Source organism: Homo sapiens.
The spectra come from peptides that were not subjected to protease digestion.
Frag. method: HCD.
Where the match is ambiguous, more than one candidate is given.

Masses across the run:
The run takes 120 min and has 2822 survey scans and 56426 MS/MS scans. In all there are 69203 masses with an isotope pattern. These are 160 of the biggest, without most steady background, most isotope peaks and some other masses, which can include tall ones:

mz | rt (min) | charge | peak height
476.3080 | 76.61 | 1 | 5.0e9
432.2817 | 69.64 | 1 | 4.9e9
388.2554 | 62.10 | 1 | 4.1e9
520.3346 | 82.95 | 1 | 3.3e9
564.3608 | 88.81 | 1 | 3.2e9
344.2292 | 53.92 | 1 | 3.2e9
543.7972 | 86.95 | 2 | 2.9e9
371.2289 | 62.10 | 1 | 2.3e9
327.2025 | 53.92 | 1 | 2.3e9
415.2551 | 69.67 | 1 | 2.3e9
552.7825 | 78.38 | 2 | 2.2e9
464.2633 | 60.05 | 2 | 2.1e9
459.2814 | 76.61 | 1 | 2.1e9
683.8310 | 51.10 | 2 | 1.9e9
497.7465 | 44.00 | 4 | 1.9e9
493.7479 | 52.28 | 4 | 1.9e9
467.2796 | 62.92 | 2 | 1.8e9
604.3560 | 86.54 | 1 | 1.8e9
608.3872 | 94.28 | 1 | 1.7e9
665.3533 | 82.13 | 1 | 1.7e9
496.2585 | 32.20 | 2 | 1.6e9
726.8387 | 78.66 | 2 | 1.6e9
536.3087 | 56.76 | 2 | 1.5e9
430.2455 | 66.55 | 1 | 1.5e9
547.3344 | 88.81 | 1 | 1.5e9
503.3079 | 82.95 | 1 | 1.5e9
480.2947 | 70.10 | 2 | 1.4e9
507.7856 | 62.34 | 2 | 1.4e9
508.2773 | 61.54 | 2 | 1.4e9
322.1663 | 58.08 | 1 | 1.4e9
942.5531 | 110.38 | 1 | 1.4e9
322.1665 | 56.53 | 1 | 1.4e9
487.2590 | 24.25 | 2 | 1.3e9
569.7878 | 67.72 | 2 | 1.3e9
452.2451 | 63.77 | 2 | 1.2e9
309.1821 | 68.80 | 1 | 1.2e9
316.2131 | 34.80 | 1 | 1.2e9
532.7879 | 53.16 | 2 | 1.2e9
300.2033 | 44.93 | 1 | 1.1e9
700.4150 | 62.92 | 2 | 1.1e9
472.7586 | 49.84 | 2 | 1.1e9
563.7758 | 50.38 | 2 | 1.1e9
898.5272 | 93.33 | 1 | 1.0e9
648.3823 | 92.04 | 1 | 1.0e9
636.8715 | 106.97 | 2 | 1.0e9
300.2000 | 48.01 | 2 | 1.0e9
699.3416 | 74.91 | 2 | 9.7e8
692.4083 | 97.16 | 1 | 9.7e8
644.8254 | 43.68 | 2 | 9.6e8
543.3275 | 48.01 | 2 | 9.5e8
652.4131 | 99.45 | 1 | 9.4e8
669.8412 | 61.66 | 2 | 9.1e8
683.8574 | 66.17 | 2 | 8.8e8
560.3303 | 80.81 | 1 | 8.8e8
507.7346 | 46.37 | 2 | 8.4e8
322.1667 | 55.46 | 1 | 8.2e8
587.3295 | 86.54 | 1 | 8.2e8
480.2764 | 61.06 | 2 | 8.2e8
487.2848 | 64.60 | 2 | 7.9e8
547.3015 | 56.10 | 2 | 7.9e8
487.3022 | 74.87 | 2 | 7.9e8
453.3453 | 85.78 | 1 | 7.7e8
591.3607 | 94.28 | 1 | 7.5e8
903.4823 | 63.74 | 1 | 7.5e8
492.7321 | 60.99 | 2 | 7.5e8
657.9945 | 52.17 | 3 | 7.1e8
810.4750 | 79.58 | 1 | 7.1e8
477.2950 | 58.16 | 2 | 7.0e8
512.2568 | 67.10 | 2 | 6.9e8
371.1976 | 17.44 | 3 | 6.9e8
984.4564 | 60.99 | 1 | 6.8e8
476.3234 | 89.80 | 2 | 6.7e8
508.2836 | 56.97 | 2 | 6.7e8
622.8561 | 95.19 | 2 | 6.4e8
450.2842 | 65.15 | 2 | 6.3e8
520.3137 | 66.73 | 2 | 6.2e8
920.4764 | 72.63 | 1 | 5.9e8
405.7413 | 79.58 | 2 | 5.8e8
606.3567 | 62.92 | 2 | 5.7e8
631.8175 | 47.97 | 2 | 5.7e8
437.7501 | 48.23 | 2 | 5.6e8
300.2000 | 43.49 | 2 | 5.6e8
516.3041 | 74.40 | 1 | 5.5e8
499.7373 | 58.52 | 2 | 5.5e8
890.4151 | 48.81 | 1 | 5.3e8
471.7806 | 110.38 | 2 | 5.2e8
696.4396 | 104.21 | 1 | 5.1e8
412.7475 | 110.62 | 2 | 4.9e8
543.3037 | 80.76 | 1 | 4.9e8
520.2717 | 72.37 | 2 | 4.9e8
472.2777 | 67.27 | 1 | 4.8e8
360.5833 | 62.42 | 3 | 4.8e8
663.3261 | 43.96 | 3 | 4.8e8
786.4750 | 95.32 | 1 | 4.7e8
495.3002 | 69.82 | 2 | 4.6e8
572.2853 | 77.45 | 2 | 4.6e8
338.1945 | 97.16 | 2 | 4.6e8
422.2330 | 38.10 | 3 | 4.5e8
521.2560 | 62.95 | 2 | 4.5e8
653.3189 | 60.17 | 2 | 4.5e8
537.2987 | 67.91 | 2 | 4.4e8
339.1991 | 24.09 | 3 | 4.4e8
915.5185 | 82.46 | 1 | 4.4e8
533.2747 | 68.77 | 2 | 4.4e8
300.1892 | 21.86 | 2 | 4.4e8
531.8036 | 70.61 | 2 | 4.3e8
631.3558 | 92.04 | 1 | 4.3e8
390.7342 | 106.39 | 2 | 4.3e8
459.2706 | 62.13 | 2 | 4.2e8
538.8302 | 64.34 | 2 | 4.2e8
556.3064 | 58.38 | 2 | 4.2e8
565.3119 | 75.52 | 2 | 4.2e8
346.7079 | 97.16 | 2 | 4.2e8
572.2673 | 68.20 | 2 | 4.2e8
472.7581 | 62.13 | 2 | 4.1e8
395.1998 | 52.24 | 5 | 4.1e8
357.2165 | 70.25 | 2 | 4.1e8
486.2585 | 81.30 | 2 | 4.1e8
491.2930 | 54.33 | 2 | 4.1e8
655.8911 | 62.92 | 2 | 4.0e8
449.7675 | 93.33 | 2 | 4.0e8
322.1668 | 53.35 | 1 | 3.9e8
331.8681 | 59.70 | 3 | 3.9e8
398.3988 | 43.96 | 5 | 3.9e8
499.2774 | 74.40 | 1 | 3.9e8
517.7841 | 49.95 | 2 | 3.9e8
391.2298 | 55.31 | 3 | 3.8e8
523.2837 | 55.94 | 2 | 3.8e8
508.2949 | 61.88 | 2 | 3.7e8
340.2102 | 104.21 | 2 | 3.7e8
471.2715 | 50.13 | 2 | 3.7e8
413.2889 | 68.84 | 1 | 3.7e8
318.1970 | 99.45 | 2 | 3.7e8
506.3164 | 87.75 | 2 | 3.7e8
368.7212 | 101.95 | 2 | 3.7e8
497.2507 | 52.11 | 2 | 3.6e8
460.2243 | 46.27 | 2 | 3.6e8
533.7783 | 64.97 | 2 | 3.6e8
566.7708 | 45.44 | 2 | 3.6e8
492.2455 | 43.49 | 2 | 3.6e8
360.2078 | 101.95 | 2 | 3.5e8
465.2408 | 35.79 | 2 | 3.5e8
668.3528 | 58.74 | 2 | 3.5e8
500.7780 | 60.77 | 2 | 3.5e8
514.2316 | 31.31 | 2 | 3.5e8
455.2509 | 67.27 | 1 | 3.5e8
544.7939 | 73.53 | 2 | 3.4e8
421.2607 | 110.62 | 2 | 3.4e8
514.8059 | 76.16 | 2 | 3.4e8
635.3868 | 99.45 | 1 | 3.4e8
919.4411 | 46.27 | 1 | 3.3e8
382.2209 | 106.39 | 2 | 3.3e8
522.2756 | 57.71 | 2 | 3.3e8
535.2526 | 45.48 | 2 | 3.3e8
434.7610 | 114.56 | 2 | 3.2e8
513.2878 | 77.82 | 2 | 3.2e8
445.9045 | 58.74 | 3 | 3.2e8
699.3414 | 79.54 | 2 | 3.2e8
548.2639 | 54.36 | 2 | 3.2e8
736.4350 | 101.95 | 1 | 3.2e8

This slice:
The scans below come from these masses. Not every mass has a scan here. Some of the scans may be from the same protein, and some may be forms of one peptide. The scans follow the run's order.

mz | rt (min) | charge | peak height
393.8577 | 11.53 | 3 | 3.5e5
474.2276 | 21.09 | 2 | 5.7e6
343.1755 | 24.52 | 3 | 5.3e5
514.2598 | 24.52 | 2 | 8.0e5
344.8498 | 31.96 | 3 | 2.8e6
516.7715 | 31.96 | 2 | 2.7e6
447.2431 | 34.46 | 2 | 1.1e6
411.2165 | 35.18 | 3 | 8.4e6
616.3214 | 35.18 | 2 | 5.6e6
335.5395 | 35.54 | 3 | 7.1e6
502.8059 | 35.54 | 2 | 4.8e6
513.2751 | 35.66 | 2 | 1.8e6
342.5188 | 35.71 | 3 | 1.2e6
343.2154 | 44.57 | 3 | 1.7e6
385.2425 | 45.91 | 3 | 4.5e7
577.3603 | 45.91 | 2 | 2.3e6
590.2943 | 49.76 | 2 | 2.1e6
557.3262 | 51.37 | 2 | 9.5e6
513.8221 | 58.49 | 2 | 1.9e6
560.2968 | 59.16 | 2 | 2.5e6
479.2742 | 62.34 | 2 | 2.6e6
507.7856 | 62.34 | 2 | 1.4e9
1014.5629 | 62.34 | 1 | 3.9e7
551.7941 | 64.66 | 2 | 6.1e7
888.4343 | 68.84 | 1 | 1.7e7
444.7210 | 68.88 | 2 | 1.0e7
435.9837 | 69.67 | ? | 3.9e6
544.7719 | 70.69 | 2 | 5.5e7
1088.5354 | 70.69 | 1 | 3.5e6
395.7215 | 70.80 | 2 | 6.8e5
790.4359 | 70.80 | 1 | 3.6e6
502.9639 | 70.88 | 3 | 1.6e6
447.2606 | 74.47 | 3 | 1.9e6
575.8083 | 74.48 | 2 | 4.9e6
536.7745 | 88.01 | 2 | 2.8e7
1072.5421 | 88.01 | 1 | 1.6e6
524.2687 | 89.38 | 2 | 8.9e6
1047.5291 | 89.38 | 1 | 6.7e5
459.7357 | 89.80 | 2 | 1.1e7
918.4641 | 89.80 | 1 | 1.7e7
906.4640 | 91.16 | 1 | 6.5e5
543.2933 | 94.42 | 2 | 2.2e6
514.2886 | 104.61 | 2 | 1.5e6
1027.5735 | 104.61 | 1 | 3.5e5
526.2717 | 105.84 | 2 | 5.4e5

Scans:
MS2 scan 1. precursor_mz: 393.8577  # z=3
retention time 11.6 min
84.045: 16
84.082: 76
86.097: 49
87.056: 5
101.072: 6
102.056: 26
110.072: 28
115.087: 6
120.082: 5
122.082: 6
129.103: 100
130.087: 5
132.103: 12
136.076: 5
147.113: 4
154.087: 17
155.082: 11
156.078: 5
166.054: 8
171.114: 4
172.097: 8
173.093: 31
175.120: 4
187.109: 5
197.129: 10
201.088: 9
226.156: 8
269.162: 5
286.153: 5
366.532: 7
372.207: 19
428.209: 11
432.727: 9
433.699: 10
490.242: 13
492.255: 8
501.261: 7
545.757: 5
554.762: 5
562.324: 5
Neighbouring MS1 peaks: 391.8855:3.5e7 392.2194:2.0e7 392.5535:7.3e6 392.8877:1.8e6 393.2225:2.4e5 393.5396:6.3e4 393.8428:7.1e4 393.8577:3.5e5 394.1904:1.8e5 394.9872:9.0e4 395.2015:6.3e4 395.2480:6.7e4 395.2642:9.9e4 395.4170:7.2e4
Rank 1: AEDSNTHRHL (very high, 99%)
Source protein: Aspartate--tRNA ligase, cytoplasmic (DARS1, P14868)
Fragment matches: immonium E-H2O at 84.045, immonium L/I at 86.097, immonium N at 87.056, immonium E at 102.056, immonium H at 110.072, y1 at 132.103, a2 at 173.093, b2 at 201.088, y2 at 269.162, y7²⁺ at 432.727, y8²⁺ at 490.242, y9-H2O²⁺ at 545.757, y9²⁺ at 554.762, y4 at 562.324

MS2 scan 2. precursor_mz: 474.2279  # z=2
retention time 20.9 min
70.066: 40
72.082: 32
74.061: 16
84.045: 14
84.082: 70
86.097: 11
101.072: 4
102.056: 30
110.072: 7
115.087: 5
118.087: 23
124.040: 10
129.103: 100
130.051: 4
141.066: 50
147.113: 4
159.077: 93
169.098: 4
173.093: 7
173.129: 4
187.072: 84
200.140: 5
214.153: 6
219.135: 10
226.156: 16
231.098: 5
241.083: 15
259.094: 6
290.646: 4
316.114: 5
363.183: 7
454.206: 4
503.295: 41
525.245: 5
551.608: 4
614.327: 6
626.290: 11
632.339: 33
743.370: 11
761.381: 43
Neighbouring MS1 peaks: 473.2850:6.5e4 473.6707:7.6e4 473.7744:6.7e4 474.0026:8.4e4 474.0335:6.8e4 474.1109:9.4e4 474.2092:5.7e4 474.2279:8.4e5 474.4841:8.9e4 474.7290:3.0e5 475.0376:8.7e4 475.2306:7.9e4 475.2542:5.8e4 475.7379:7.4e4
Rank 1: GEEEGRATV (very high, 99%)
Source protein: Aspartate--tRNA ligase, cytoplasmic (DARS1, P14868)
Fragment matches: immonium V at 72.082, immonium T at 74.061, immonium E-H2O at 84.045, immonium E at 102.056, y1 at 118.087, a2 at 159.077, int. AT at 173.093, b2 at 187.072, y2 at 219.135, int. EE-CO at 231.098, int. EE-H2O at 241.083, int. EE at 259.094, b3 at 316.114, y5 at 503.295, y6-H2O at 614.327, y6 at 632.339, y7-H2O at 743.370, y7 at 761.381

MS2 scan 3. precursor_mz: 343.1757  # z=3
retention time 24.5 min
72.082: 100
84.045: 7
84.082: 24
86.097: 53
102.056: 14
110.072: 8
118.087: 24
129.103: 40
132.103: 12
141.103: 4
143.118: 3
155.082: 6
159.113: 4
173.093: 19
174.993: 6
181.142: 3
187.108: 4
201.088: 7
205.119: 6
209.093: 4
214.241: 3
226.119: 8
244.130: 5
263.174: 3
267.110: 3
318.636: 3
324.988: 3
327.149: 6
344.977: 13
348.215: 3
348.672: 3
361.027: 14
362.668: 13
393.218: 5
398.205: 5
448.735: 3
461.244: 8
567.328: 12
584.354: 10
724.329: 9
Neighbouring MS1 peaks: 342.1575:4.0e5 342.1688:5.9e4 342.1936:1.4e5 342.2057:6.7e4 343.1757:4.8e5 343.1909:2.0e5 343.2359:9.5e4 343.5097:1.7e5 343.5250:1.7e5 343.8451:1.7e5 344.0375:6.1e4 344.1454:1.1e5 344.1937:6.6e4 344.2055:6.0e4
Rank 1: KEHEEAVSV (very high, 99%)
Source protein: S-methyl-5'-thioadenosine phosphorylase (MTAP, Q13126)
Fragment matches: immonium V at 72.082, immonium E-H2O at 84.045, immonium K-NH3 at 84.082, immonium E at 102.056, immonium H at 110.072, y1 at 118.087, y2-H2O at 187.108, y2 at 205.119, b5-NH3²⁺ at 318.636, b5²⁺ at 327.149, b6²⁺ at 362.668, b6 at 724.329

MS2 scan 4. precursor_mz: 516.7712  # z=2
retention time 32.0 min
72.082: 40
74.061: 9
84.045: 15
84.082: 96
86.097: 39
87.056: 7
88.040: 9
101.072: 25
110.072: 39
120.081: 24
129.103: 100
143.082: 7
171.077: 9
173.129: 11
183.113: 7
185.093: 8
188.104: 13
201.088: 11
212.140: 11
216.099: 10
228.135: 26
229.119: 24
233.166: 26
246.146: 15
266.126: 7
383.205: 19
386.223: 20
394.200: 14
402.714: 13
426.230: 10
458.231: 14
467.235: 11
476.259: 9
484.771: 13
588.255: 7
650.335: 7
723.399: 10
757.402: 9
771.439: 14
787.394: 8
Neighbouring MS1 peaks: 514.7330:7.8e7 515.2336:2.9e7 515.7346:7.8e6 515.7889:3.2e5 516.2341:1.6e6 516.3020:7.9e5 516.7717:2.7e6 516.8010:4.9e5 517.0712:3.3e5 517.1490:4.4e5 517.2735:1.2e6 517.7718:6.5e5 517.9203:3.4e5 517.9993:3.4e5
Rank 1: KM(+15.99)FQVHQV (very high, 99%)
Source protein: Ubiquitin-associated domain-containing protein 2 (UBAC2, Q8NBM4)
Fragment matches: immonium V at 72.082, immonium Q-NH3 at 84.045, immonium K-NH3 at 84.082, immonium Q at 101.072, immonium H at 110.072, immonium F at 120.081, b2-CH4SO at 212.140, y2-H2O at 228.135, y2-NH3 at 229.119, y2 at 246.146, y3 at 383.205, b6²⁺ at 394.200, b7²⁺ at 458.231, precursor-CH4SO²⁺ at 484.771, b5 at 650.335, b6-CH4SO at 723.399, y6 at 757.402, b6 at 787.394

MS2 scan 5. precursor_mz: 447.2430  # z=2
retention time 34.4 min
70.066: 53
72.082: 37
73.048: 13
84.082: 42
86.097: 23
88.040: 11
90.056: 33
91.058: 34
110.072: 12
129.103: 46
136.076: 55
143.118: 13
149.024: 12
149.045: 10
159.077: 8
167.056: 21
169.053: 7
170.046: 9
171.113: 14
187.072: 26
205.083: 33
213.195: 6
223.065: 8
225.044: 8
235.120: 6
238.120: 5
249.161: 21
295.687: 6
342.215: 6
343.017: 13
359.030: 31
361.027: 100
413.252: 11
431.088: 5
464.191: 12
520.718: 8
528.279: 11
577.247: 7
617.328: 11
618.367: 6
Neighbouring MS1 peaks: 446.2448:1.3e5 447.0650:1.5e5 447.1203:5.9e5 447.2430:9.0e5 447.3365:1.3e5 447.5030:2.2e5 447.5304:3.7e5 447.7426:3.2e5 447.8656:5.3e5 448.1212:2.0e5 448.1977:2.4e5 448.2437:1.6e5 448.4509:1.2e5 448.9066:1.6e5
Rank 1: YLKGGVADA (very high, 99%)
Source protein: Cytochrome c oxidase subunit 7A2, mitochondrial (COX7A2, P14406)
Fragment matches: immonium V at 72.082, immonium K-NH3 at 84.082, immonium L/I at 86.097, immonium D at 88.040, y1 at 90.056, immonium Y at 136.076, y2-H2O at 187.072, y2 at 205.083, a2 at 249.161, int. KGGV at 342.215, y7 at 617.328, b6 at 618.367

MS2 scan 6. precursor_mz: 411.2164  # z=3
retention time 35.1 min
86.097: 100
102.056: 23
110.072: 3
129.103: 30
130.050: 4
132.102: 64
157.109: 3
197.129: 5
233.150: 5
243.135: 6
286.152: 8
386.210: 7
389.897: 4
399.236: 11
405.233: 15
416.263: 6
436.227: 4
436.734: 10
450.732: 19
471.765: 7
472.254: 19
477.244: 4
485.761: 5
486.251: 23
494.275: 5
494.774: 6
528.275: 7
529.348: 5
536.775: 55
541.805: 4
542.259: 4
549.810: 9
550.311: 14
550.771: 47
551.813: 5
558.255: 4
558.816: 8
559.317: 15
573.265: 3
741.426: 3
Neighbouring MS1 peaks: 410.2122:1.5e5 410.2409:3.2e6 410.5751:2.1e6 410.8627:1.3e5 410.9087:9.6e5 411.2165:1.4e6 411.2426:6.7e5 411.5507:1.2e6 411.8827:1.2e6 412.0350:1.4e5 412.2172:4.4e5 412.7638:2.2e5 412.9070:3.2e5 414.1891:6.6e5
Rank 1: RELESREAEL (very high, 99%)
Source protein: MICOS complex subunit MIC25 (CHCHD6, Q9BRQ6)
Fragment matches: immonium L/I at 86.097, immonium E at 102.056, y1 at 132.102, y2-H2O at 243.135, b2 at 286.152, b6²⁺ at 386.210, b3 at 399.236, b7²⁺ at 450.732, b8-H2O²⁺ at 477.244, b8²⁺ at 486.251, b4 at 528.275, b9-NH3²⁺ at 542.259, b9²⁺ at 550.771

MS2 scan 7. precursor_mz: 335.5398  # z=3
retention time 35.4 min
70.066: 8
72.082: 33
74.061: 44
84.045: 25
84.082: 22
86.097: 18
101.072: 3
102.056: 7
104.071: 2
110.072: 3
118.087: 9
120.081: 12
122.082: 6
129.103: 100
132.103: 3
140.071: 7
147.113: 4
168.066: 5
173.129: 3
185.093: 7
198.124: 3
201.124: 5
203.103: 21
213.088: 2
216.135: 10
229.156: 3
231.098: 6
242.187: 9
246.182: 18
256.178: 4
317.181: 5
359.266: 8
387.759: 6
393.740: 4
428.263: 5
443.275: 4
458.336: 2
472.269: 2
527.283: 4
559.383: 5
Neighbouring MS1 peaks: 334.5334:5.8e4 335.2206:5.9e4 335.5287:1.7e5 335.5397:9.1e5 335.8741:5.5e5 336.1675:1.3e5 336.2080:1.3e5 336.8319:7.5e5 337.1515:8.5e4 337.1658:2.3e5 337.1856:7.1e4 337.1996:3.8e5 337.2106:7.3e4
Rank 1: TESKTVIKV (very high, 99%)
Source protein: Nucleosome-remodeling factor subunit BPTF (BPTF, Q12830)
Fragment matches: immonium V at 72.082, a1 at 74.061, immonium E-H2O at 84.045, immonium K-NH3 at 84.082, immonium L/I at 86.097, immonium E at 102.056, y1 at 118.087, int. TV-CO at 173.129, int. SK-H2O at 198.124, int. TV at 201.124, a2 at 203.103, b2-H2O at 213.088, int. SK at 216.135, y2-NH3 at 229.156, b2 at 231.098, int. IK at 242.187, y2 at 246.182, int. SKT at 317.181, y3 at 359.266, y7²⁺ at 387.759, y8-H2O²⁺ at 443.275, y4 at 458.336, y5 at 559.383

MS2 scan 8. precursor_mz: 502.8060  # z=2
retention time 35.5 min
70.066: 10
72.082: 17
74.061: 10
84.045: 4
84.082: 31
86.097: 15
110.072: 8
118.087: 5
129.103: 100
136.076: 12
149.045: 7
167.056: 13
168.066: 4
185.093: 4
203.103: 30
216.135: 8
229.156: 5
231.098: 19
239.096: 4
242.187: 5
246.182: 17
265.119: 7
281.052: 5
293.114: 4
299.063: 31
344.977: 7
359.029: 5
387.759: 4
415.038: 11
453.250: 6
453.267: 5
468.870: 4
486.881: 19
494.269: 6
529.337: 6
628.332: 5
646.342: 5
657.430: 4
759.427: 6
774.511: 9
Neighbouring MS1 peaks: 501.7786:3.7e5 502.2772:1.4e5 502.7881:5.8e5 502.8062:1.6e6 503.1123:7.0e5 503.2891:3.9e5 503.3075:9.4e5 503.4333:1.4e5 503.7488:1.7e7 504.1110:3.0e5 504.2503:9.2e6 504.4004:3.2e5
Same neutral mass as scan 7, in a different charge state and at about the same time. Recurring here: scan 7's b2, y1, y2 and y7²⁺.
Rank 1: TESKTVIKV (very high, 99%)
Source protein: Nucleosome-remodeling factor subunit BPTF (BPTF, Q12830)
Fragment matches: immonium V at 72.082, a1 at 74.061, immonium E-H2O at 84.045, immonium K-NH3 at 84.082, immonium L/I at 86.097, y1 at 118.087, a2 at 203.103, y2-NH3 at 229.156, b2 at 231.098, y2 at 246.182, y7²⁺ at 387.759, b6-H2O at 628.332, b6 at 646.342, b7 at 759.427, y7 at 774.511

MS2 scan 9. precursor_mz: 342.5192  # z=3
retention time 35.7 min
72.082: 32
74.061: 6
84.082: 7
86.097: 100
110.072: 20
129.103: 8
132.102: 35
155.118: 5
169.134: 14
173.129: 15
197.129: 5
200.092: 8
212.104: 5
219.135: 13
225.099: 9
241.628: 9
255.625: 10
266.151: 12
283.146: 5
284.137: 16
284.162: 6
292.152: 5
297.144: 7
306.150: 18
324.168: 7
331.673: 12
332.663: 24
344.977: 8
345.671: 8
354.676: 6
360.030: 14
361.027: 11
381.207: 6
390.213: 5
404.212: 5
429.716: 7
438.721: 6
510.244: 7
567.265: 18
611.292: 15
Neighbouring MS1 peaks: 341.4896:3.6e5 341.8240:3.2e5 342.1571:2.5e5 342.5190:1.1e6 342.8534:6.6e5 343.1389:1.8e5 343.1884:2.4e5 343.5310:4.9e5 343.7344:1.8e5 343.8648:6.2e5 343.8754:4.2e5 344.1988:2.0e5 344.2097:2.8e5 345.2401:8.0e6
Rank 1: RESHTPVSI (very high, 99%)
Source protein: Nucleosome-remodeling factor subunit BPTF (BPTF, Q12830)
Fragment matches: immonium V at 72.082, immonium T at 74.061, immonium L/I at 86.097, immonium H at 110.072, y1 at 132.102, int. PV-CO at 169.134, int. PV at 197.129, y2 at 219.135, int. SH at 225.099, b4²⁺ at 255.625, int. PVS-H2O at 266.151, int. PVS at 284.162, b5-H2O²⁺ at 297.144, b5²⁺ at 306.150, b6-H2O²⁺ at 345.671, b6²⁺ at 354.676, b7²⁺ at 404.212, b8-H2O²⁺ at 438.721, b4 at 510.244, b5 at 611.292

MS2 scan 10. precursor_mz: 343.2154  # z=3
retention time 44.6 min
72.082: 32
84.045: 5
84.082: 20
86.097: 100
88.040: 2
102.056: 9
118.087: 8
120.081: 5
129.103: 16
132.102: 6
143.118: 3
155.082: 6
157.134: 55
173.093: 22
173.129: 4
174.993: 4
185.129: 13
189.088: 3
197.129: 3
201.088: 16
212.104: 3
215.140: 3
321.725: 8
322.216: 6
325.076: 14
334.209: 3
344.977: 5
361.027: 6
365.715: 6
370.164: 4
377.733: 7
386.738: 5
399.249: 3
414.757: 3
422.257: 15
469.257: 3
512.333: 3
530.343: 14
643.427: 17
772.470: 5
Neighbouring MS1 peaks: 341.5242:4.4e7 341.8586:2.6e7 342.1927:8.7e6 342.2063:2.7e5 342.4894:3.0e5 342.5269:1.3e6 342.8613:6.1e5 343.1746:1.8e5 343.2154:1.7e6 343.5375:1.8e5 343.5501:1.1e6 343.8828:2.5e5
Rank 1: ALAEINRKI (very high, 99%)
Source protein: UPF0547 protein C16orf87 (C16orf87, Q6PH81)
Fragment matches: immonium E-H2O at 84.045, immonium K-NH3 at 84.082, immonium L/I at 86.097, immonium E at 102.056, y1 at 132.102, a2 at 157.134, int. AE-CO at 173.093, b2 at 185.129, int. AE at 201.088, y5²⁺ at 322.216, y6-H2O²⁺ at 377.733, y6²⁺ at 386.738, int. NRK at 399.249, y7²⁺ at 422.257, y4-H2O at 512.333, y4 at 530.343, y5 at 643.427, y6 at 772.470

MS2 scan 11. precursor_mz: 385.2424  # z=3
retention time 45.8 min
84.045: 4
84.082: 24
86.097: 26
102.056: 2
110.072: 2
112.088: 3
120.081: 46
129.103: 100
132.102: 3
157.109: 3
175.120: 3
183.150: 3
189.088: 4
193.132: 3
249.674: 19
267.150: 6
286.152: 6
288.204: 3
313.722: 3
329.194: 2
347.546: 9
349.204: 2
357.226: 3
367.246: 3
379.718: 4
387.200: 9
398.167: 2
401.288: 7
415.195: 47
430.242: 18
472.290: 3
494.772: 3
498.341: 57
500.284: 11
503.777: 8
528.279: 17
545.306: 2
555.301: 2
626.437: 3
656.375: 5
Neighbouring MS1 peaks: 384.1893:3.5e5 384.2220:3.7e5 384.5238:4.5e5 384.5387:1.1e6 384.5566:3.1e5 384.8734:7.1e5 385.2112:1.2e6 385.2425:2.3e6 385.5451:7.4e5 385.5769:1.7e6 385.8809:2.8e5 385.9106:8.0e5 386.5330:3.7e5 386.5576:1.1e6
Rank 1: REEIKPIRL (very high, 99%)
Source protein: Carnitine O-palmitoyltransferase 1, liver isoform (CPT1A, P50416)
Fragment matches: immonium E-H2O at 84.045, immonium K-NH3 at 84.082, immonium L/I at 86.097, immonium E at 102.056, immonium R-NH3 at 112.088, y1 at 132.102, y4²⁺ at 249.674, b2 at 286.152, y2 at 288.204, y5²⁺ at 313.722, int. PIR at 367.246, a3 at 387.200, b3-NH3 at 398.167, y3 at 401.288, b3 at 415.195, y4 at 498.341, a4 at 500.284, b4 at 528.279, y5 at 626.437, b5 at 656.375

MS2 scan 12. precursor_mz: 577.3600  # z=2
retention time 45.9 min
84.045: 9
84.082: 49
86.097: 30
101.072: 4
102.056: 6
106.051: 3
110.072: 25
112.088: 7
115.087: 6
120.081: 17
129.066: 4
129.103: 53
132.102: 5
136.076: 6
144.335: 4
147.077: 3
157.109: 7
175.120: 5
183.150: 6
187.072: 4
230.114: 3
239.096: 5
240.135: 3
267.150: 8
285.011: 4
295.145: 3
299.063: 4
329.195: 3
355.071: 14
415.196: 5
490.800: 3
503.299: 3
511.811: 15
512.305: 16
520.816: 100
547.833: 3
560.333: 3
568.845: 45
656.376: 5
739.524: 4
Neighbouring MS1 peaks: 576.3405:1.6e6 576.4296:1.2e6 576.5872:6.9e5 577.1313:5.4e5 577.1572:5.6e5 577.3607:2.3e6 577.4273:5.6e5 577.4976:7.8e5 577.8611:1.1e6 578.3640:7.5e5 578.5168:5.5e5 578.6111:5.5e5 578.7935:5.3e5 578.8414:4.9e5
Same neutral mass as scan 11, in a different charge state and at about the same time. The peaks in common include that scan's b3, b5 and y1.
Rank 1: REEIKPIRL (high, 90%)
Source protein: Carnitine O-palmitoyltransferase 1, liver isoform (CPT1A, P50416)
Fragment matches: immonium E-H2O at 84.045, immonium K-NH3 at 84.082, immonium L/I at 86.097, immonium E at 102.056, immonium R-NH3 at 112.088, y1 at 132.102, b3 at 415.196, y8-NH3²⁺ at 490.800, b8-NH3²⁺ at 503.299, b8²⁺ at 511.811, precursor-NH3²⁺ at 568.845, b5 at 656.376, y6 at 739.524

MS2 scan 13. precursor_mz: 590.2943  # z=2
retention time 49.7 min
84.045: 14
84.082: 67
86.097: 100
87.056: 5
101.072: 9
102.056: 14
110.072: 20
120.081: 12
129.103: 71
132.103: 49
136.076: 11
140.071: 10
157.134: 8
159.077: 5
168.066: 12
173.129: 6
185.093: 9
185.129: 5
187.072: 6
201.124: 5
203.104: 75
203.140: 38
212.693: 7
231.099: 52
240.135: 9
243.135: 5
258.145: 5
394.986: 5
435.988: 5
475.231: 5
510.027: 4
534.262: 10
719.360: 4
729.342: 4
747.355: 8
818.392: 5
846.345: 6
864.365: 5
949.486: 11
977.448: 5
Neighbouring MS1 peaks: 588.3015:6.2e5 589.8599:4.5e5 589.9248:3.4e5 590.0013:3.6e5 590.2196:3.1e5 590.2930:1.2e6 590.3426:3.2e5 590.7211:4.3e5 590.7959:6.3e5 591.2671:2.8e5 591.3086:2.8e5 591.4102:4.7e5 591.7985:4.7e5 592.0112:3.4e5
Rank 1: TESDEKSSIAL (high, 90%)
Source protein: AT-rich interactive domain-containing protein 1B (ARID1B, Q8NFD5)
Fragment matches: immonium E-H2O at 84.045, immonium K-NH3 at 84.082, immonium L/I at 86.097, immonium E at 102.056, y1 at 132.103, int. SI-CO at 173.129, y2-H2O at 185.129, int. SI at 201.124, a2 at 203.104, y2 at 203.140, b2 at 231.099, int. EK-H2O at 240.135, int. EK at 258.145, b8-H2O at 846.345, b8 at 864.365, y9 at 949.486, b9 at 977.448

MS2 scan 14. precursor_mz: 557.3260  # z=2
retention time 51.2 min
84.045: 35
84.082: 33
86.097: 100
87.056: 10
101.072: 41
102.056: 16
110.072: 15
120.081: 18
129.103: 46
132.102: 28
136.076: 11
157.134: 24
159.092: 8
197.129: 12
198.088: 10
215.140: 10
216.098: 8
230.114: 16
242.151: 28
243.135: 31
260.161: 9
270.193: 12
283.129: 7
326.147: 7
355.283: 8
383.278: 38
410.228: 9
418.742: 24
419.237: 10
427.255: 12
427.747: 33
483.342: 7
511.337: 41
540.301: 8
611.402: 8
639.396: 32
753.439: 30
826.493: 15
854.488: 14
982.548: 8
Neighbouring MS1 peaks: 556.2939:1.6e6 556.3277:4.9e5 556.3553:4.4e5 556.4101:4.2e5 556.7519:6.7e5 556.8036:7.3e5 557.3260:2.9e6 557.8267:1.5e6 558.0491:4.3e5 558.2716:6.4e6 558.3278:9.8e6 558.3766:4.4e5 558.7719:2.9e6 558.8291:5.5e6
Rank 1: RLLQQNTQL (very high, 99%)
Source protein: Transcription factor AP-4 (TFAP4, Q01664)
Fragment matches: immonium Q-NH3 at 84.045, immonium L/I at 86.097, immonium N at 87.056, immonium Q at 101.072, y1 at 132.102, int. NT-H2O at 198.088, int. NT at 216.098, int. TQ at 230.114, y2-H2O at 242.151, y2-NH3 at 243.135, y2 at 260.161, b2 at 270.193, a3 at 355.283, b3 at 383.278, b7-H2O²⁺ at 418.742, b7-NH3²⁺ at 419.237, b7²⁺ at 427.747, a4 at 483.342, b4 at 511.337, a5 at 611.402, b5 at 639.396, b6 at 753.439, a7 at 826.493, b7 at 854.488, b8 at 982.548

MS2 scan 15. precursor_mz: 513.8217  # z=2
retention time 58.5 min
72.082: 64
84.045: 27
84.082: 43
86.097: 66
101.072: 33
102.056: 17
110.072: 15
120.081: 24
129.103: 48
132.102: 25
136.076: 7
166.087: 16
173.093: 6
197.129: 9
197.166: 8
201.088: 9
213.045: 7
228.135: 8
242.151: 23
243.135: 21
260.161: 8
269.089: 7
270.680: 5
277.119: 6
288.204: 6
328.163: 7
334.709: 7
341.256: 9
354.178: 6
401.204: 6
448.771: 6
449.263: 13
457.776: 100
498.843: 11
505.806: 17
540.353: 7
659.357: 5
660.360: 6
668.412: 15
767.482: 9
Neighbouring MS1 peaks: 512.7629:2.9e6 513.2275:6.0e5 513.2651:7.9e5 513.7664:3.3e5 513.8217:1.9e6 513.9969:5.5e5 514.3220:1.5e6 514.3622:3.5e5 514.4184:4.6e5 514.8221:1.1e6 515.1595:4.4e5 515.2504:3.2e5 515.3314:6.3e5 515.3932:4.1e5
Rank 1: KVIAQQVQL (high, 90%)
Source protein: Transcription factor AP-4 (TFAP4, Q01664)
Fragment matches: immonium V at 72.082, immonium Q-NH3 at 84.045, immonium K-NH3 at 84.082, immonium L/I at 86.097, immonium Q at 101.072, y1 at 132.102, y2-H2O at 242.151, y2-NH3 at 243.135, y2 at 260.161, b5²⁺ at 270.680, int. AQQ at 328.163, b6²⁺ at 334.709, b3 at 341.256, b5 at 540.353, b6 at 668.412, b7 at 767.482

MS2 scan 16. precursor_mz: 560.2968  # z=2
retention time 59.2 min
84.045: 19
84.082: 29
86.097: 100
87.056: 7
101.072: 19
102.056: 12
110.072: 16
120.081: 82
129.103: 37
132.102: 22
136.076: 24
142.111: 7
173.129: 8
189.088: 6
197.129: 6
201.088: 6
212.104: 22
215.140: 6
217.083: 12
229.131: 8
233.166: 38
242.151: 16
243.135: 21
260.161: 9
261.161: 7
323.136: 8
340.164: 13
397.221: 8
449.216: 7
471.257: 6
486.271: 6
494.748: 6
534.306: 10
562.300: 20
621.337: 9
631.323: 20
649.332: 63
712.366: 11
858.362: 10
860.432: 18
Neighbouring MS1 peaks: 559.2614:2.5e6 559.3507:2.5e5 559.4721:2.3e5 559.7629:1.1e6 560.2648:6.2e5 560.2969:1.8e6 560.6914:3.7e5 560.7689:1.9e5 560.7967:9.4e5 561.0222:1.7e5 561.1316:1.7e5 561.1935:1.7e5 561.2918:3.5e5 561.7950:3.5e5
Rank 1: REYLSPNQL (very high, 99%)
Source protein: Ribosomal protein S6 kinase alpha-2 (RPS6KA2, Q15349)
Fragment matches: immonium E-H2O at 84.045, immonium L/I at 86.097, immonium N at 87.056, immonium Q at 101.072, immonium E at 102.056, y1 at 132.102, immonium Y at 136.076, int. PN at 212.104, y2-H2O at 242.151, y2-NH3 at 243.135, y2 at 260.161, int. PNQ at 340.164, b3 at 449.216, y4 at 471.257, b8²⁺ at 494.748, a4 at 534.306, b4 at 562.300, a5 at 621.337, b5-H2O at 631.323, b5 at 649.332, b7 at 860.432

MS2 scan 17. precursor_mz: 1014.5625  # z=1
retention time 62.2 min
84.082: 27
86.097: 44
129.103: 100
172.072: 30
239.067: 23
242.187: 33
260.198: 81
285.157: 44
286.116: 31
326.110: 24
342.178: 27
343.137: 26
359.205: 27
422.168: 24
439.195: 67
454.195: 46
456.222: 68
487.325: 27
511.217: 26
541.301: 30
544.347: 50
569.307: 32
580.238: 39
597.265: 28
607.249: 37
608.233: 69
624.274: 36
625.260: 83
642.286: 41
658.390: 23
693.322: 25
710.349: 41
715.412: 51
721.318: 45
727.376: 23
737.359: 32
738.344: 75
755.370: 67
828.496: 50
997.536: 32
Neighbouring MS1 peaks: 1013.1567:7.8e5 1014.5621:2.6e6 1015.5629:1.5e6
Rank 1: GELGNGNIKL (very high, 99%)
Source protein: Proliferating cell nuclear antigen (PCNA, P12004)
Fragment matches: immonium K-NH3 at 84.082, immonium L/I at 86.097, int. GN at 172.072, y2-H2O at 242.187, y2 at 260.198, int. LGN at 285.157, int. NGN at 286.116, int. LGNG at 342.178, int. GNGN at 343.137, b5-NH3 at 454.195, y4 at 487.325, b6-NH3 at 511.217, y5 at 544.347, b7-H2O at 624.274, b7-NH3 at 625.260, b7 at 642.286, y6 at 658.390, y7 at 715.412, a8 at 727.376, b8-H2O at 737.359, b8-NH3 at 738.344, b8 at 755.370, y8 at 828.496, precursor-NH3 at 997.536

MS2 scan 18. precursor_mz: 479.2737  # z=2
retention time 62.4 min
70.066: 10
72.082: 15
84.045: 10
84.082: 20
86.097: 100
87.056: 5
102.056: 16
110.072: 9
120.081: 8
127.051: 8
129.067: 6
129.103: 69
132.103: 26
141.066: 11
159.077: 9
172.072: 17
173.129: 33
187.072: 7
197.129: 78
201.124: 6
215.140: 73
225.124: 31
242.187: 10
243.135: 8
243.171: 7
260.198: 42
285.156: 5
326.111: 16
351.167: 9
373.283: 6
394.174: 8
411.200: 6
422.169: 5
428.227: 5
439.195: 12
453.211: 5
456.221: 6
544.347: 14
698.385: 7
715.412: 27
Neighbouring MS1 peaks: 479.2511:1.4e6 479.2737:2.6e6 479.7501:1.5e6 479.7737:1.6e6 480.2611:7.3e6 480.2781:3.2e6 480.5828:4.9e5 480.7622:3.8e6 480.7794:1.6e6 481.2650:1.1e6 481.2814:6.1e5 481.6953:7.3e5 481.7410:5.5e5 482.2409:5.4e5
Relative to scan 17, this peptide measures about 57.02 Da lighter. Recurring here: scan 17's y2, y5 and y7.
Rank 1: ELGNGNIKL (very high, 99%)
Source protein: Proliferating cell nuclear antigen (PCNA, P12004)
Fragment matches: immonium E-H2O at 84.045, immonium K-NH3 at 84.082, immonium L/I at 86.097, immonium N at 87.056, a1 at 102.056, y1 at 132.103, int. GN at 172.072, a2 at 215.140, b2-H2O at 225.124, y2-H2O at 242.187, b2 at 243.135, y2-NH3 at 243.171, y2 at 260.198, int. LGN at 285.156, y3 at 373.283, b5-H2O at 453.211, y5 at 544.347, y7-NH3 at 698.385, y7 at 715.412

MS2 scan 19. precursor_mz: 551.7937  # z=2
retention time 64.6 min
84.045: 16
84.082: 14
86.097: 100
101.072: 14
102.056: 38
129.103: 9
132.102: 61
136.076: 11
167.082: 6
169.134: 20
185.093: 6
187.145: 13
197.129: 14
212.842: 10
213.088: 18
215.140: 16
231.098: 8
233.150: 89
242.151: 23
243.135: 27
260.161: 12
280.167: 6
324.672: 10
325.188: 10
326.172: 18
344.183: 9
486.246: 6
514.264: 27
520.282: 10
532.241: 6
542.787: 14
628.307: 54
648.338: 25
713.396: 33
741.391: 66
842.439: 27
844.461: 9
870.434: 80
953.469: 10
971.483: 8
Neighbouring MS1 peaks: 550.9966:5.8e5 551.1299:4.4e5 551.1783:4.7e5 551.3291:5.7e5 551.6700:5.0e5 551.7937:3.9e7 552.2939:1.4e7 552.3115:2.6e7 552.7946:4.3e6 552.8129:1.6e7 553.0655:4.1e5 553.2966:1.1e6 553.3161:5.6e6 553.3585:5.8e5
Rank 1: REIDGGLETL (very high, 99%)
Source protein: Electron transfer flavoprotein subunit beta (ETFB, P38117)
Fragment matches: immonium E-H2O at 84.045, immonium L/I at 86.097, immonium E at 102.056, y1 at 132.102, int. ET-H2O at 213.088, y2-H2O at 215.140, int. ET at 231.098, y2 at 233.150, int. EI at 243.135, y3-H2O at 344.183, b9²⁺ at 486.246, b4 at 514.264, precursor-H2O²⁺ at 542.787, b6 at 628.307, a7 at 713.396, b7 at 741.391, a8 at 842.439, b8 at 870.434, b9-H2O at 953.469, b9 at 971.483

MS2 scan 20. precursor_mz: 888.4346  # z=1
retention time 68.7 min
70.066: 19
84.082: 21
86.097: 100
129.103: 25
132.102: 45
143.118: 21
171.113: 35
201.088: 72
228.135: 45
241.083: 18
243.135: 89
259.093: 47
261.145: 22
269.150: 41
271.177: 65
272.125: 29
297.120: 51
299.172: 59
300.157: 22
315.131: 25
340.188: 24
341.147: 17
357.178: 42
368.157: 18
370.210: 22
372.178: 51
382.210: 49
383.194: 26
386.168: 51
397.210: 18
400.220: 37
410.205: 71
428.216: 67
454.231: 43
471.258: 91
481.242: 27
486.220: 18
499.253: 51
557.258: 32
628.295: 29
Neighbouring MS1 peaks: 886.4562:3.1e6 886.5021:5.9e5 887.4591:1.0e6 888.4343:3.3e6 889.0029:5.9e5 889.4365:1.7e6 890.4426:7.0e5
Rank 1: AEAGGLEEL (very high, 98%)
Source protein: Coiled-coil domain-containing protein 85B (CCDC85B, Q15834)
Fragment matches: immonium L/I at 86.097, y1 at 132.102, b2 at 201.088, int. GGL at 228.135, y2-H2O at 243.135, y2 at 261.145, b3 at 272.125, int. AGGL at 299.172, int. GLE at 300.157, int. EAGG at 315.131, int. GGLE at 357.178, b5-H2O at 368.157, y3-H2O at 372.178, b5 at 386.168, a6 at 471.258, b6-H2O at 481.242, b6 at 499.253, b7 at 628.295

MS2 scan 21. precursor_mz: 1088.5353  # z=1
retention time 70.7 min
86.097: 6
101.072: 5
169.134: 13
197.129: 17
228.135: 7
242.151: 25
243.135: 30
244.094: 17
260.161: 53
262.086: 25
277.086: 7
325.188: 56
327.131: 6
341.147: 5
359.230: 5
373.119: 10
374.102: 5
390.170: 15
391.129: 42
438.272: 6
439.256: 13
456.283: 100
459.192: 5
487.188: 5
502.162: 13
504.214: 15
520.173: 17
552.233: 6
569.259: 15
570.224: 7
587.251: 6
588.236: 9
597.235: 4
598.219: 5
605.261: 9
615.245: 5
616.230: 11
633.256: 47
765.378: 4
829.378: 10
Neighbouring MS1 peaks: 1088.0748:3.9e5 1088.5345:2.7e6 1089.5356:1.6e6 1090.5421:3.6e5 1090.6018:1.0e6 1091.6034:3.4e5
Rank 1: IEM(+15.99)NEPVQL (very high, 99%)
Source protein: Proliferating cell nuclear antigen (PCNA, P12004)
Fragment matches: immonium L/I at 86.097, immonium Q at 101.072, int. PV-CO at 169.134, int. PV at 197.129, int. VQ at 228.135, y2-H2O at 242.151, b2 at 243.135, int. NE at 244.094, y2 at 260.161, int. M(+15.99)N at 262.086, int. EM(+15.99) at 277.086, int. PVQ at 325.188, int. NEP at 341.147, y3 at 359.230, int. EM(+15.99)N-H2O at 373.119, b3 at 390.170, int. EM(+15.99)N at 391.129, y4-H2O at 438.272, y4-NH3 at 439.256, y4 at 456.283, b4-NH3 at 487.188, b4 at 504.214, int. EM(+15.99)NE at 520.173, b5-CH4SO at 569.259, a5 at 605.261, b5-H2O at 615.245, b5-NH3 at 616.230, b5 at 633.256, b7-CH4SO at 765.378, b7 at 829.378

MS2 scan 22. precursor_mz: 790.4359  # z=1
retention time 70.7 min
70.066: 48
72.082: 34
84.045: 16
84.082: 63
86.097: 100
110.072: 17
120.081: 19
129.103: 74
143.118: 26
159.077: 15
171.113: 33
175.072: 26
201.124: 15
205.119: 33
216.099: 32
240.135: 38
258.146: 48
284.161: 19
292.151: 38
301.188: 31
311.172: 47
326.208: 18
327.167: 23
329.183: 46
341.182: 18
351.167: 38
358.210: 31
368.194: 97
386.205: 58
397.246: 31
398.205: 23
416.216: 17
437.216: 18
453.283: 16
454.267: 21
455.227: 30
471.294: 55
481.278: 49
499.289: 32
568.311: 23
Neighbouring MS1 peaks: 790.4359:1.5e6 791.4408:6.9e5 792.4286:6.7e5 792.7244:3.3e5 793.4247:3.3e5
Rank 1: GLSAGLSSV (very high, 99%)
Source protein: Fanconi anemia group F protein (FANCF, Q9NPI8)
Fragment matches: immonium V at 72.082, immonium L/I at 86.097, a2 at 143.118, int. SA at 159.077, b2 at 171.113, int. SS at 175.072, int. LS at 201.124, y2 at 205.119, int. SAG at 216.099, b3 at 258.146, y3 at 292.151, a4 at 301.188, b4-H2O at 311.172, b4 at 329.183, a5 at 358.210, b5-H2O at 368.194, b5 at 386.205, a6 at 471.294, b6-H2O at 481.278, b6 at 499.289, b7-H2O at 568.311

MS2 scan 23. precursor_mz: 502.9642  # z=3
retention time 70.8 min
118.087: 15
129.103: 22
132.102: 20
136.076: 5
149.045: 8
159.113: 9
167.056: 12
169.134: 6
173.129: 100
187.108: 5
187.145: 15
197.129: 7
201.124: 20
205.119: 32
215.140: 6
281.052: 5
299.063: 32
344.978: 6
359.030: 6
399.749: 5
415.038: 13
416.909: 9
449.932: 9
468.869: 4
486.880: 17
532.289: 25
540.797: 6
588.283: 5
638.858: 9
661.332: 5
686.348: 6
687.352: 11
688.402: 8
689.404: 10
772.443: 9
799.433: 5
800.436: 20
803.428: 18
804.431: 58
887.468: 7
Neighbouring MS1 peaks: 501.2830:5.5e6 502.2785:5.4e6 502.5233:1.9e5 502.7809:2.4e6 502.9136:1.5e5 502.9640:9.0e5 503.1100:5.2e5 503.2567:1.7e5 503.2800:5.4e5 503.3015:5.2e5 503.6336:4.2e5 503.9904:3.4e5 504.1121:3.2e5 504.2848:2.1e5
Rank 1: RLFDEKYKPVVL (high, 90%)
Source protein: Mitochondrial import inner membrane translocase subunit Tim29 (TIMM29, Q9BSF4)
Fragment matches: y1 at 132.102, immonium Y at 136.076, b4 at 532.289, b8²⁺ at 540.797, b10²⁺ at 638.858, b5 at 661.332

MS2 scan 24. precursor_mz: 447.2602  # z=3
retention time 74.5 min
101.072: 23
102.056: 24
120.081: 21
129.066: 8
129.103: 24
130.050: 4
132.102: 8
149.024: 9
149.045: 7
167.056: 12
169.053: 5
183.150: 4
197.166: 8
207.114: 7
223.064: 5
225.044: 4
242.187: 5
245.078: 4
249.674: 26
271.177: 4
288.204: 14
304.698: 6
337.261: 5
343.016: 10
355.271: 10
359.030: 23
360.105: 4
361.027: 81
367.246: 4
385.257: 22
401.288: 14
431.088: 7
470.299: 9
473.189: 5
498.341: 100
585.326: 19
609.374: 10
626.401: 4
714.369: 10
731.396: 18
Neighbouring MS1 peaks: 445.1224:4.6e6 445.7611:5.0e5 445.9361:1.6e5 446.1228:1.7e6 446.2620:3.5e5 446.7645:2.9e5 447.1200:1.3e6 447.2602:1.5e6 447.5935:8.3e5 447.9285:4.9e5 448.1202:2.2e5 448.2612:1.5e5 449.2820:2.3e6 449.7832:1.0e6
Rank 1: KLLDDEQPLRL (very high, 99%)
Source protein: Ras association domain-containing protein 1 (RASSF1, Q9NS23)
Fragment matches: immonium Q at 101.072, immonium E at 102.056, y1 at 132.102, b2 at 242.187, int. DE at 245.078, y4²⁺ at 249.674, y2-NH3 at 271.177, y2 at 288.204, b3-H2O at 337.261, b3 at 355.271, int. DDE at 360.105, int. PLR at 367.246, y3 at 401.288, b4 at 470.299, int. LDDE at 473.189, y4 at 498.341, b5 at 585.326, y5-NH3 at 609.374, y5 at 626.401, b6 at 714.369

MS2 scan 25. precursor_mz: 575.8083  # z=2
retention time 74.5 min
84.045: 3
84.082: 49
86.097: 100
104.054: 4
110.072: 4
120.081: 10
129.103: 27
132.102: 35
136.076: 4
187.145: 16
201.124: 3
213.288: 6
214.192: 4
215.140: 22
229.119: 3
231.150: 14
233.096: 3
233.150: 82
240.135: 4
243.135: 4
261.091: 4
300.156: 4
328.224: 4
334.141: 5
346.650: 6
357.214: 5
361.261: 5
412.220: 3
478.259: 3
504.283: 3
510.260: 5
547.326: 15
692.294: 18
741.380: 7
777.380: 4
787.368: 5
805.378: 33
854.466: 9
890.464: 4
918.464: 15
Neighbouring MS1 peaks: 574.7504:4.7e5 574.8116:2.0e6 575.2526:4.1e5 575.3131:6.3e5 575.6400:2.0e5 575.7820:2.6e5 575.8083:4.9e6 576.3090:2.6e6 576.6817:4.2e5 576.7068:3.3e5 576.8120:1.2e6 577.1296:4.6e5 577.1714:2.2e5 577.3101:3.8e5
Rank 1: KEAM(+15.99)TDIITL (high, 90%)
Source protein: Carnitine O-palmitoyltransferase 1, liver isoform (CPT1A, P50416)
Fragment matches: immonium E-H2O at 84.045, immonium K-NH3 at 84.082, immonium L/I at 86.097, immonium M at 104.054, y1 at 132.102, int. DI-CO at 201.124, y2-H2O at 215.140, int. DI at 229.119, y2 at 233.150, b2-H2O at 240.135, y3-H2O at 328.224, b6²⁺ at 346.650, b4-CH4SO at 412.220, b9²⁺ at 510.260, b6 at 692.294, b7-CH4SO at 741.380, a7 at 777.380, b7-H2O at 787.368, b7 at 805.378, b8-CH4SO at 854.466, a8 at 890.464, b8 at 918.464

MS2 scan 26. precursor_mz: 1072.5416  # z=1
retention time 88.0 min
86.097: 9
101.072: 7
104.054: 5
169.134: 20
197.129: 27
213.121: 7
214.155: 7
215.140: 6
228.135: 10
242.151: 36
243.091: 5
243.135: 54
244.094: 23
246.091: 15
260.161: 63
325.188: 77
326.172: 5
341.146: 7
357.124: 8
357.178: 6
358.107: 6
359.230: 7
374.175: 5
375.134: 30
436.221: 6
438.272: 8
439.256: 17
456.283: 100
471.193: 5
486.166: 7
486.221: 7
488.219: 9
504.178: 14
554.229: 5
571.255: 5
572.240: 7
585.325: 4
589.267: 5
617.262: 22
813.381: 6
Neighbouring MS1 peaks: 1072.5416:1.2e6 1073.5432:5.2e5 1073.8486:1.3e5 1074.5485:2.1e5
Against scan 21, the neutral mass is about 15.99 Da lighter. Shared peaks include scan 21's b2, y2, y3 and y4. Moved by the same mass: scan 21's b3 to 374.175, b4 to 488.219, b5 to 617.262, b7 to 813.381.
Rank 1: IEMNEPVQL (very high, 99%)
Source protein: Proliferating cell nuclear antigen (PCNA, P12004)
Fragment matches: immonium L/I at 86.097, immonium Q at 101.072, immonium M at 104.054, int. PV-CO at 169.134, int. PV at 197.129, a2 at 215.140, int. VQ at 228.135, y2-H2O at 242.151, b2 at 243.135, int. NE at 244.094, int. MN at 246.091, y2 at 260.161, int. PVQ at 325.188, int. EPV at 326.172, int. NEP at 341.146, int. EMN-H2O at 357.124, y3 at 359.230, b3 at 374.175, int. EMN at 375.134, y4-H2O at 438.272, y4-NH3 at 439.256, y4 at 456.283, b4-NH3 at 471.193, b4 at 488.219, int. EMNE at 504.178, y5 at 585.325, a5 at 589.267, b5 at 617.262, b7 at 813.381

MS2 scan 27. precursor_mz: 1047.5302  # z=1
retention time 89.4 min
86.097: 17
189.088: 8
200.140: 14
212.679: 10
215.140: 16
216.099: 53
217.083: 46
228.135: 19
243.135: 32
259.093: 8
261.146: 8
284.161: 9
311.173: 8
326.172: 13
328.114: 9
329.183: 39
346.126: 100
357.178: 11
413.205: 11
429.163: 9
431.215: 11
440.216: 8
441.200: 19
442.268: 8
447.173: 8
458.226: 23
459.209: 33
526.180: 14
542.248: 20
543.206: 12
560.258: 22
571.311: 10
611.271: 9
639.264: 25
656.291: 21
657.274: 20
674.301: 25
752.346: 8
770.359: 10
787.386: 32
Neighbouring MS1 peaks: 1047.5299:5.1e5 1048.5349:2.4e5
Rank 1: SEEITNIEL (very high, 99%)
Source protein: GPI-anchor transamidase (PIGK, Q92643)
Fragment matches: immonium L/I at 86.097, a2 at 189.088, int. NI-CO at 200.140, int. IT at 215.140, int. TN at 216.099, b2 at 217.083, int. NI at 228.135, y2-H2O at 243.135, int. EE at 259.093, y2 at 261.146, int. ITN-H2O at 311.173, int. ITN at 329.183, b3 at 346.126, int. NIE at 357.178, a4 at 431.215, b4-H2O at 441.200, int. ITNI at 442.268, int. EITN at 458.226, b4 at 459.209, b5-H2O at 542.248, b5 at 560.258, y5-H2O at 571.311, b6-H2O at 656.291, b6-NH3 at 657.274, b6 at 674.301, b7-NH3 at 770.359, b7 at 787.386

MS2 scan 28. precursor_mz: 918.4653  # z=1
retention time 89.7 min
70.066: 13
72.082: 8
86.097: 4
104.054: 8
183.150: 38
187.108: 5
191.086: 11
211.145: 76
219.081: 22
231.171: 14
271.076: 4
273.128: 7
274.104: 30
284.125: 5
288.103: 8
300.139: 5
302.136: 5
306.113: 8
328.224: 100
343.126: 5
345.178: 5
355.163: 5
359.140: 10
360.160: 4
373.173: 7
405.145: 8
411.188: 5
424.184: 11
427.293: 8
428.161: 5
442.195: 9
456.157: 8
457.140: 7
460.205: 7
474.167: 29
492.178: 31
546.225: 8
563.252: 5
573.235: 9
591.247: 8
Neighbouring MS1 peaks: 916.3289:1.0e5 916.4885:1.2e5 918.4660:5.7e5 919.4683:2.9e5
Rank 1: SMSADVPLV (very high, 99%)
Source protein: Proliferating cell nuclear antigen (PCNA, P12004)
Fragment matches: immonium P at 70.066, immonium V at 72.082, immonium L/I at 86.097, immonium M at 104.054, int. PL-CO at 183.150, a2 at 191.086, int. PL at 211.145, b2 at 219.081, y2 at 231.171, int. SAD at 274.104, b3 at 306.113, y3 at 328.224, b4-H2O at 359.140, int. SADV at 373.173, int. MSAD at 405.145, y4 at 427.293, b5-H2O at 474.167, b5 at 492.178, a6 at 563.252, b6-H2O at 573.235, b6 at 591.247

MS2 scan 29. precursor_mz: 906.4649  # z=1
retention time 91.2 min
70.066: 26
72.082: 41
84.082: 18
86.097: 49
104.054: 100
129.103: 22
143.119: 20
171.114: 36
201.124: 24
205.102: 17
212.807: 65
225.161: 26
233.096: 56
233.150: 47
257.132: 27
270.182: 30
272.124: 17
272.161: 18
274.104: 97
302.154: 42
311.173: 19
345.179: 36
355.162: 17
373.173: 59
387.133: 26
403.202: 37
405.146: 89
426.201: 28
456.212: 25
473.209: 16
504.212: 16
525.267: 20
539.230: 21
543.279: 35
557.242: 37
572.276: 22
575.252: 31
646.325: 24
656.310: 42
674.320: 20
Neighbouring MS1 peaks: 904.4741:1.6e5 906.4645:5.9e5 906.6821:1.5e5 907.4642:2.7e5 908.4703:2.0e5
Rank 1: GLMTGDVTI (very high, 99%)
Source protein: Exosome RNA helicase MTR4 (MTREX, P42285)
Fragment matches: immonium V at 72.082, immonium L/I at 86.097, immonium M at 104.054, a2 at 143.119, b2 at 171.114, y2 at 233.150, int. GDV at 272.124, int. TGD at 274.104, b3 at 302.154, int. TGDV at 373.173, b4 at 403.202, int. MTGD at 405.146, b6-H2O at 557.242, b6 at 575.252, a7 at 646.325, b7-H2O at 656.310, b7 at 674.320

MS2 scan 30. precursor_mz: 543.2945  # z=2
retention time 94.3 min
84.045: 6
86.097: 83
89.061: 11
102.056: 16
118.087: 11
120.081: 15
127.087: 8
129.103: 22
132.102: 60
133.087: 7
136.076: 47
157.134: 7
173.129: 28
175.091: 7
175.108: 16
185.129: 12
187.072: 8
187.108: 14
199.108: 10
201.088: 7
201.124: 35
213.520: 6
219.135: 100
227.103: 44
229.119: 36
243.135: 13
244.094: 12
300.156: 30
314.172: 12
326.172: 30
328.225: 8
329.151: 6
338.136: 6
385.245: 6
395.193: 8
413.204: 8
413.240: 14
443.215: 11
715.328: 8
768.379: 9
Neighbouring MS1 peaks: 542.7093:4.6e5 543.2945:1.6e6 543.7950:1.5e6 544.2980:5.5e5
Rank 1: VEALEPEVSL (high, 95%)
Source protein: Immediate early response gene 2 protein (IER2, Q9BTL4)
Fragment matches: immonium E-H2O at 84.045, immonium L/I at 86.097, immonium E at 102.056, y1 at 132.102, int. AL-CO at 157.134, int. AL at 185.129, int. VS at 187.108, int. EP-CO at 199.108, int. EA at 201.088, a2 at 201.124, y2 at 219.135, int. EP at 227.103, b2 at 229.119, int. LE at 243.135, b3 at 300.156, int. EAL at 314.172, int. PEV at 326.172, a4 at 385.245, int. PEVS at 413.204, b4 at 413.240, int. EALE at 443.215, b7 at 768.379

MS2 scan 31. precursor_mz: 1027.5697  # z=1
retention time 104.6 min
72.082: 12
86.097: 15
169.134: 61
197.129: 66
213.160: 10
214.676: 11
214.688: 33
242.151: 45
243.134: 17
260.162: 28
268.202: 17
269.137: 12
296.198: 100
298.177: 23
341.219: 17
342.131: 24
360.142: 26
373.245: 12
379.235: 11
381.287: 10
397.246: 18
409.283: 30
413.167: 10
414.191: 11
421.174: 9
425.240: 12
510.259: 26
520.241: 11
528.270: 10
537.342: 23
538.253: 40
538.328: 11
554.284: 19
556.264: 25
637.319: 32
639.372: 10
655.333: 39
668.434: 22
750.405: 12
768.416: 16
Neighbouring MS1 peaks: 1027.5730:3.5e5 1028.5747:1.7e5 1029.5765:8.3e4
Rank 1: EETPVVLQL (high, 95%)
Source protein: Renin receptor (ATP6AP2, O75787)
Fragment matches: immonium V at 72.082, immonium L/I at 86.097, y2-H2O at 242.151, y2 at 260.162, int. PVV at 296.198, int. TPV at 298.177, int. VLQ at 341.219, b3 at 360.142, y3 at 373.245, int. TPVV at 397.246, int. PVVL at 409.283, a5 at 528.270, int. PVVLQ at 537.342, b5-H2O at 538.253, b5 at 556.264, b6-H2O at 637.319, b6 at 655.333, y6 at 668.434, b7-H2O at 750.405, b7 at 768.416

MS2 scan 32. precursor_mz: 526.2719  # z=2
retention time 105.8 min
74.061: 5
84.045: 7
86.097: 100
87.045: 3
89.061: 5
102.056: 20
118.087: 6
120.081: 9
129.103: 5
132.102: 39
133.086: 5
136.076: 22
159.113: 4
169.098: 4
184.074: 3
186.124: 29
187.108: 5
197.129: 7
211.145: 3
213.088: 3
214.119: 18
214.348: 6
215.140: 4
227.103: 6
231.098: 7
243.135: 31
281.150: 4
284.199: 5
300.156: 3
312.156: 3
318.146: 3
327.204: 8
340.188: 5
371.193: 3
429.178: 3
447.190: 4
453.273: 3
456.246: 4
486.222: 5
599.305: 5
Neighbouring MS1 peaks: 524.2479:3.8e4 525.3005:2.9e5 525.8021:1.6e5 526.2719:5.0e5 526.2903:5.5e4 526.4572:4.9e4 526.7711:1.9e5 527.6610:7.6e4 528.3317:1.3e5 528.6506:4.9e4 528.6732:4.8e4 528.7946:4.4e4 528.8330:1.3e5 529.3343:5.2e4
Rank 1: no confident match

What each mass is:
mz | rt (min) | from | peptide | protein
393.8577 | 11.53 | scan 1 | AEDSNTHRHL | DARS1
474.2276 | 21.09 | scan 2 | GEEEGRATV | DARS1
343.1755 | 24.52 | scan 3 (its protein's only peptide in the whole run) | KEHEEAVSV | MTAP (rests on one peptide)
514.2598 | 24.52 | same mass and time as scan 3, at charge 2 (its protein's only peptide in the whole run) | KEHEEAVSV | MTAP (rests on one peptide)
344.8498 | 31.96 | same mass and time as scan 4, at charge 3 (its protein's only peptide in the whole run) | KM(+15.99)FQVHQV | UBAC2 (rests on one peptide)
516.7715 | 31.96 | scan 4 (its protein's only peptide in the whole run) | KM(+15.99)FQVHQV | UBAC2 (rests on one peptide)
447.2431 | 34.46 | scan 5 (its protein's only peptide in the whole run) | YLKGGVADA | COX7A2 (rests on one peptide)
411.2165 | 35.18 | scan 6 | RELESREAEL | CHCHD6
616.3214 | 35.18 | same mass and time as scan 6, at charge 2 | RELESREAEL | CHCHD6
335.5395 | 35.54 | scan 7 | TESKTVIKV | BPTF
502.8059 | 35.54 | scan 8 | TESKTVIKV | BPTF
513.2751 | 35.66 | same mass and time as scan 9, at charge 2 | RESHTPVSI | BPTF
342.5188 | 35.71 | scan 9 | RESHTPVSI | BPTF
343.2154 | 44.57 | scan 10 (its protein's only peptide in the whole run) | ALAEINRKI | C16orf87 (rests on one peptide)
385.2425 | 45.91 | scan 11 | REEIKPIRL | CPT1A
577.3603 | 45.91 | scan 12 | REEIKPIRL | CPT1A
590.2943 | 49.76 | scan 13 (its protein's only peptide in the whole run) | TESDEKSSIAL | ARID1B (rests on one peptide)
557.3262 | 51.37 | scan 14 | RLLQQNTQL | TFAP4
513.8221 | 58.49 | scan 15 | KVIAQQVQL | TFAP4
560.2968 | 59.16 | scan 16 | REYLSPNQL | RPS6KA2
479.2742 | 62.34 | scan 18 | ELGNGNIKL | PCNA
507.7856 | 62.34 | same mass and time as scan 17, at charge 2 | GELGNGNIKL | PCNA
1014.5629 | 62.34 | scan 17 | GELGNGNIKL | PCNA
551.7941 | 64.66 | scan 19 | REIDGGLETL | ETFB
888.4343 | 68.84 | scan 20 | AEAGGLEEL | CCDC85B
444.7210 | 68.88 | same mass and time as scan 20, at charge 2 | AEAGGLEEL | CCDC85B
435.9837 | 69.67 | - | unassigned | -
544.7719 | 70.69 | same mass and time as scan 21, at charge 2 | IEM(+15.99)NEPVQL | PCNA
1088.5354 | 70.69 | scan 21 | IEM(+15.99)NEPVQL | PCNA
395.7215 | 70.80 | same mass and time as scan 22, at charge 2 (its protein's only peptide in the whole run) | GLSAGLSSV | FANCF (rests on one peptide)
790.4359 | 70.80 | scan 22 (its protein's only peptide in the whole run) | GLSAGLSSV | FANCF (rests on one peptide)
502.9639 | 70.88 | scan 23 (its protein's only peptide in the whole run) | RLFDEKYKPVVL | TIMM29 (rests on one peptide)
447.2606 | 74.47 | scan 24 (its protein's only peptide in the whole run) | KLLDDEQPLRL | RASSF1 (rests on one peptide)
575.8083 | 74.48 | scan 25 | KEAM(+15.99)TDIITL | CPT1A
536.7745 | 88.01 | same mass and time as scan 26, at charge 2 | IEMNEPVQL | PCNA
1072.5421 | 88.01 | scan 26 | IEMNEPVQL | PCNA
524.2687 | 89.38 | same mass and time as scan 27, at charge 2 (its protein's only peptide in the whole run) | SEEITNIEL | PIGK (rests on one peptide)
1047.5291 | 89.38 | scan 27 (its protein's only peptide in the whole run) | SEEITNIEL | PIGK (rests on one peptide)
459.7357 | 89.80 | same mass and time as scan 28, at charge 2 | SMSADVPLV | PCNA
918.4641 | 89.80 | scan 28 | SMSADVPLV | PCNA
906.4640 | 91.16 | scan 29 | GLMTGDVTI | MTREX
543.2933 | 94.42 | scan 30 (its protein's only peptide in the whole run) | VEALEPEVSL | IER2 (rests on one peptide)
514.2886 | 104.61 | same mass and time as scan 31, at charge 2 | EETPVVLQL | ATP6AP2
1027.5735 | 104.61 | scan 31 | EETPVVLQL | ATP6AP2
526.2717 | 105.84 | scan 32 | unassigned | -

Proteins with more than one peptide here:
- Scans 1 and 2: 2 peptides of Aspartate--tRNA ligase, cytoplasmic (DARS1, P14868). These scans cover residues 166-174 and 274-283 of its 501 residues.
- Scans 7, 8 and 9: 2 peptides of Nucleosome-remodeling factor subunit BPTF (BPTF, Q12830). These scans cover residues 735-743 and 1723-1731 of its 3046 residues.
- Scans 11, 12 and 25: 2 peptides of Carnitine O-palmitoyltransferase 1, liver isoform (CPT1A, P50416). These scans cover residues 288-296 and 755-764 of its 773 residues.
- Scans 14 and 15: 2 peptides of Transcription factor AP-4 (TFAP4, Q01664). These scans cover residues 105-113 and 189-197 of its 338 residues.
- Scans 17, 18, 21, 26 and 28: 4 peptides of Proliferating cell nuclear antigen (PCNA, P12004). These scans cover residues 173-182, 197-205 and 228-236 of its 261 residues.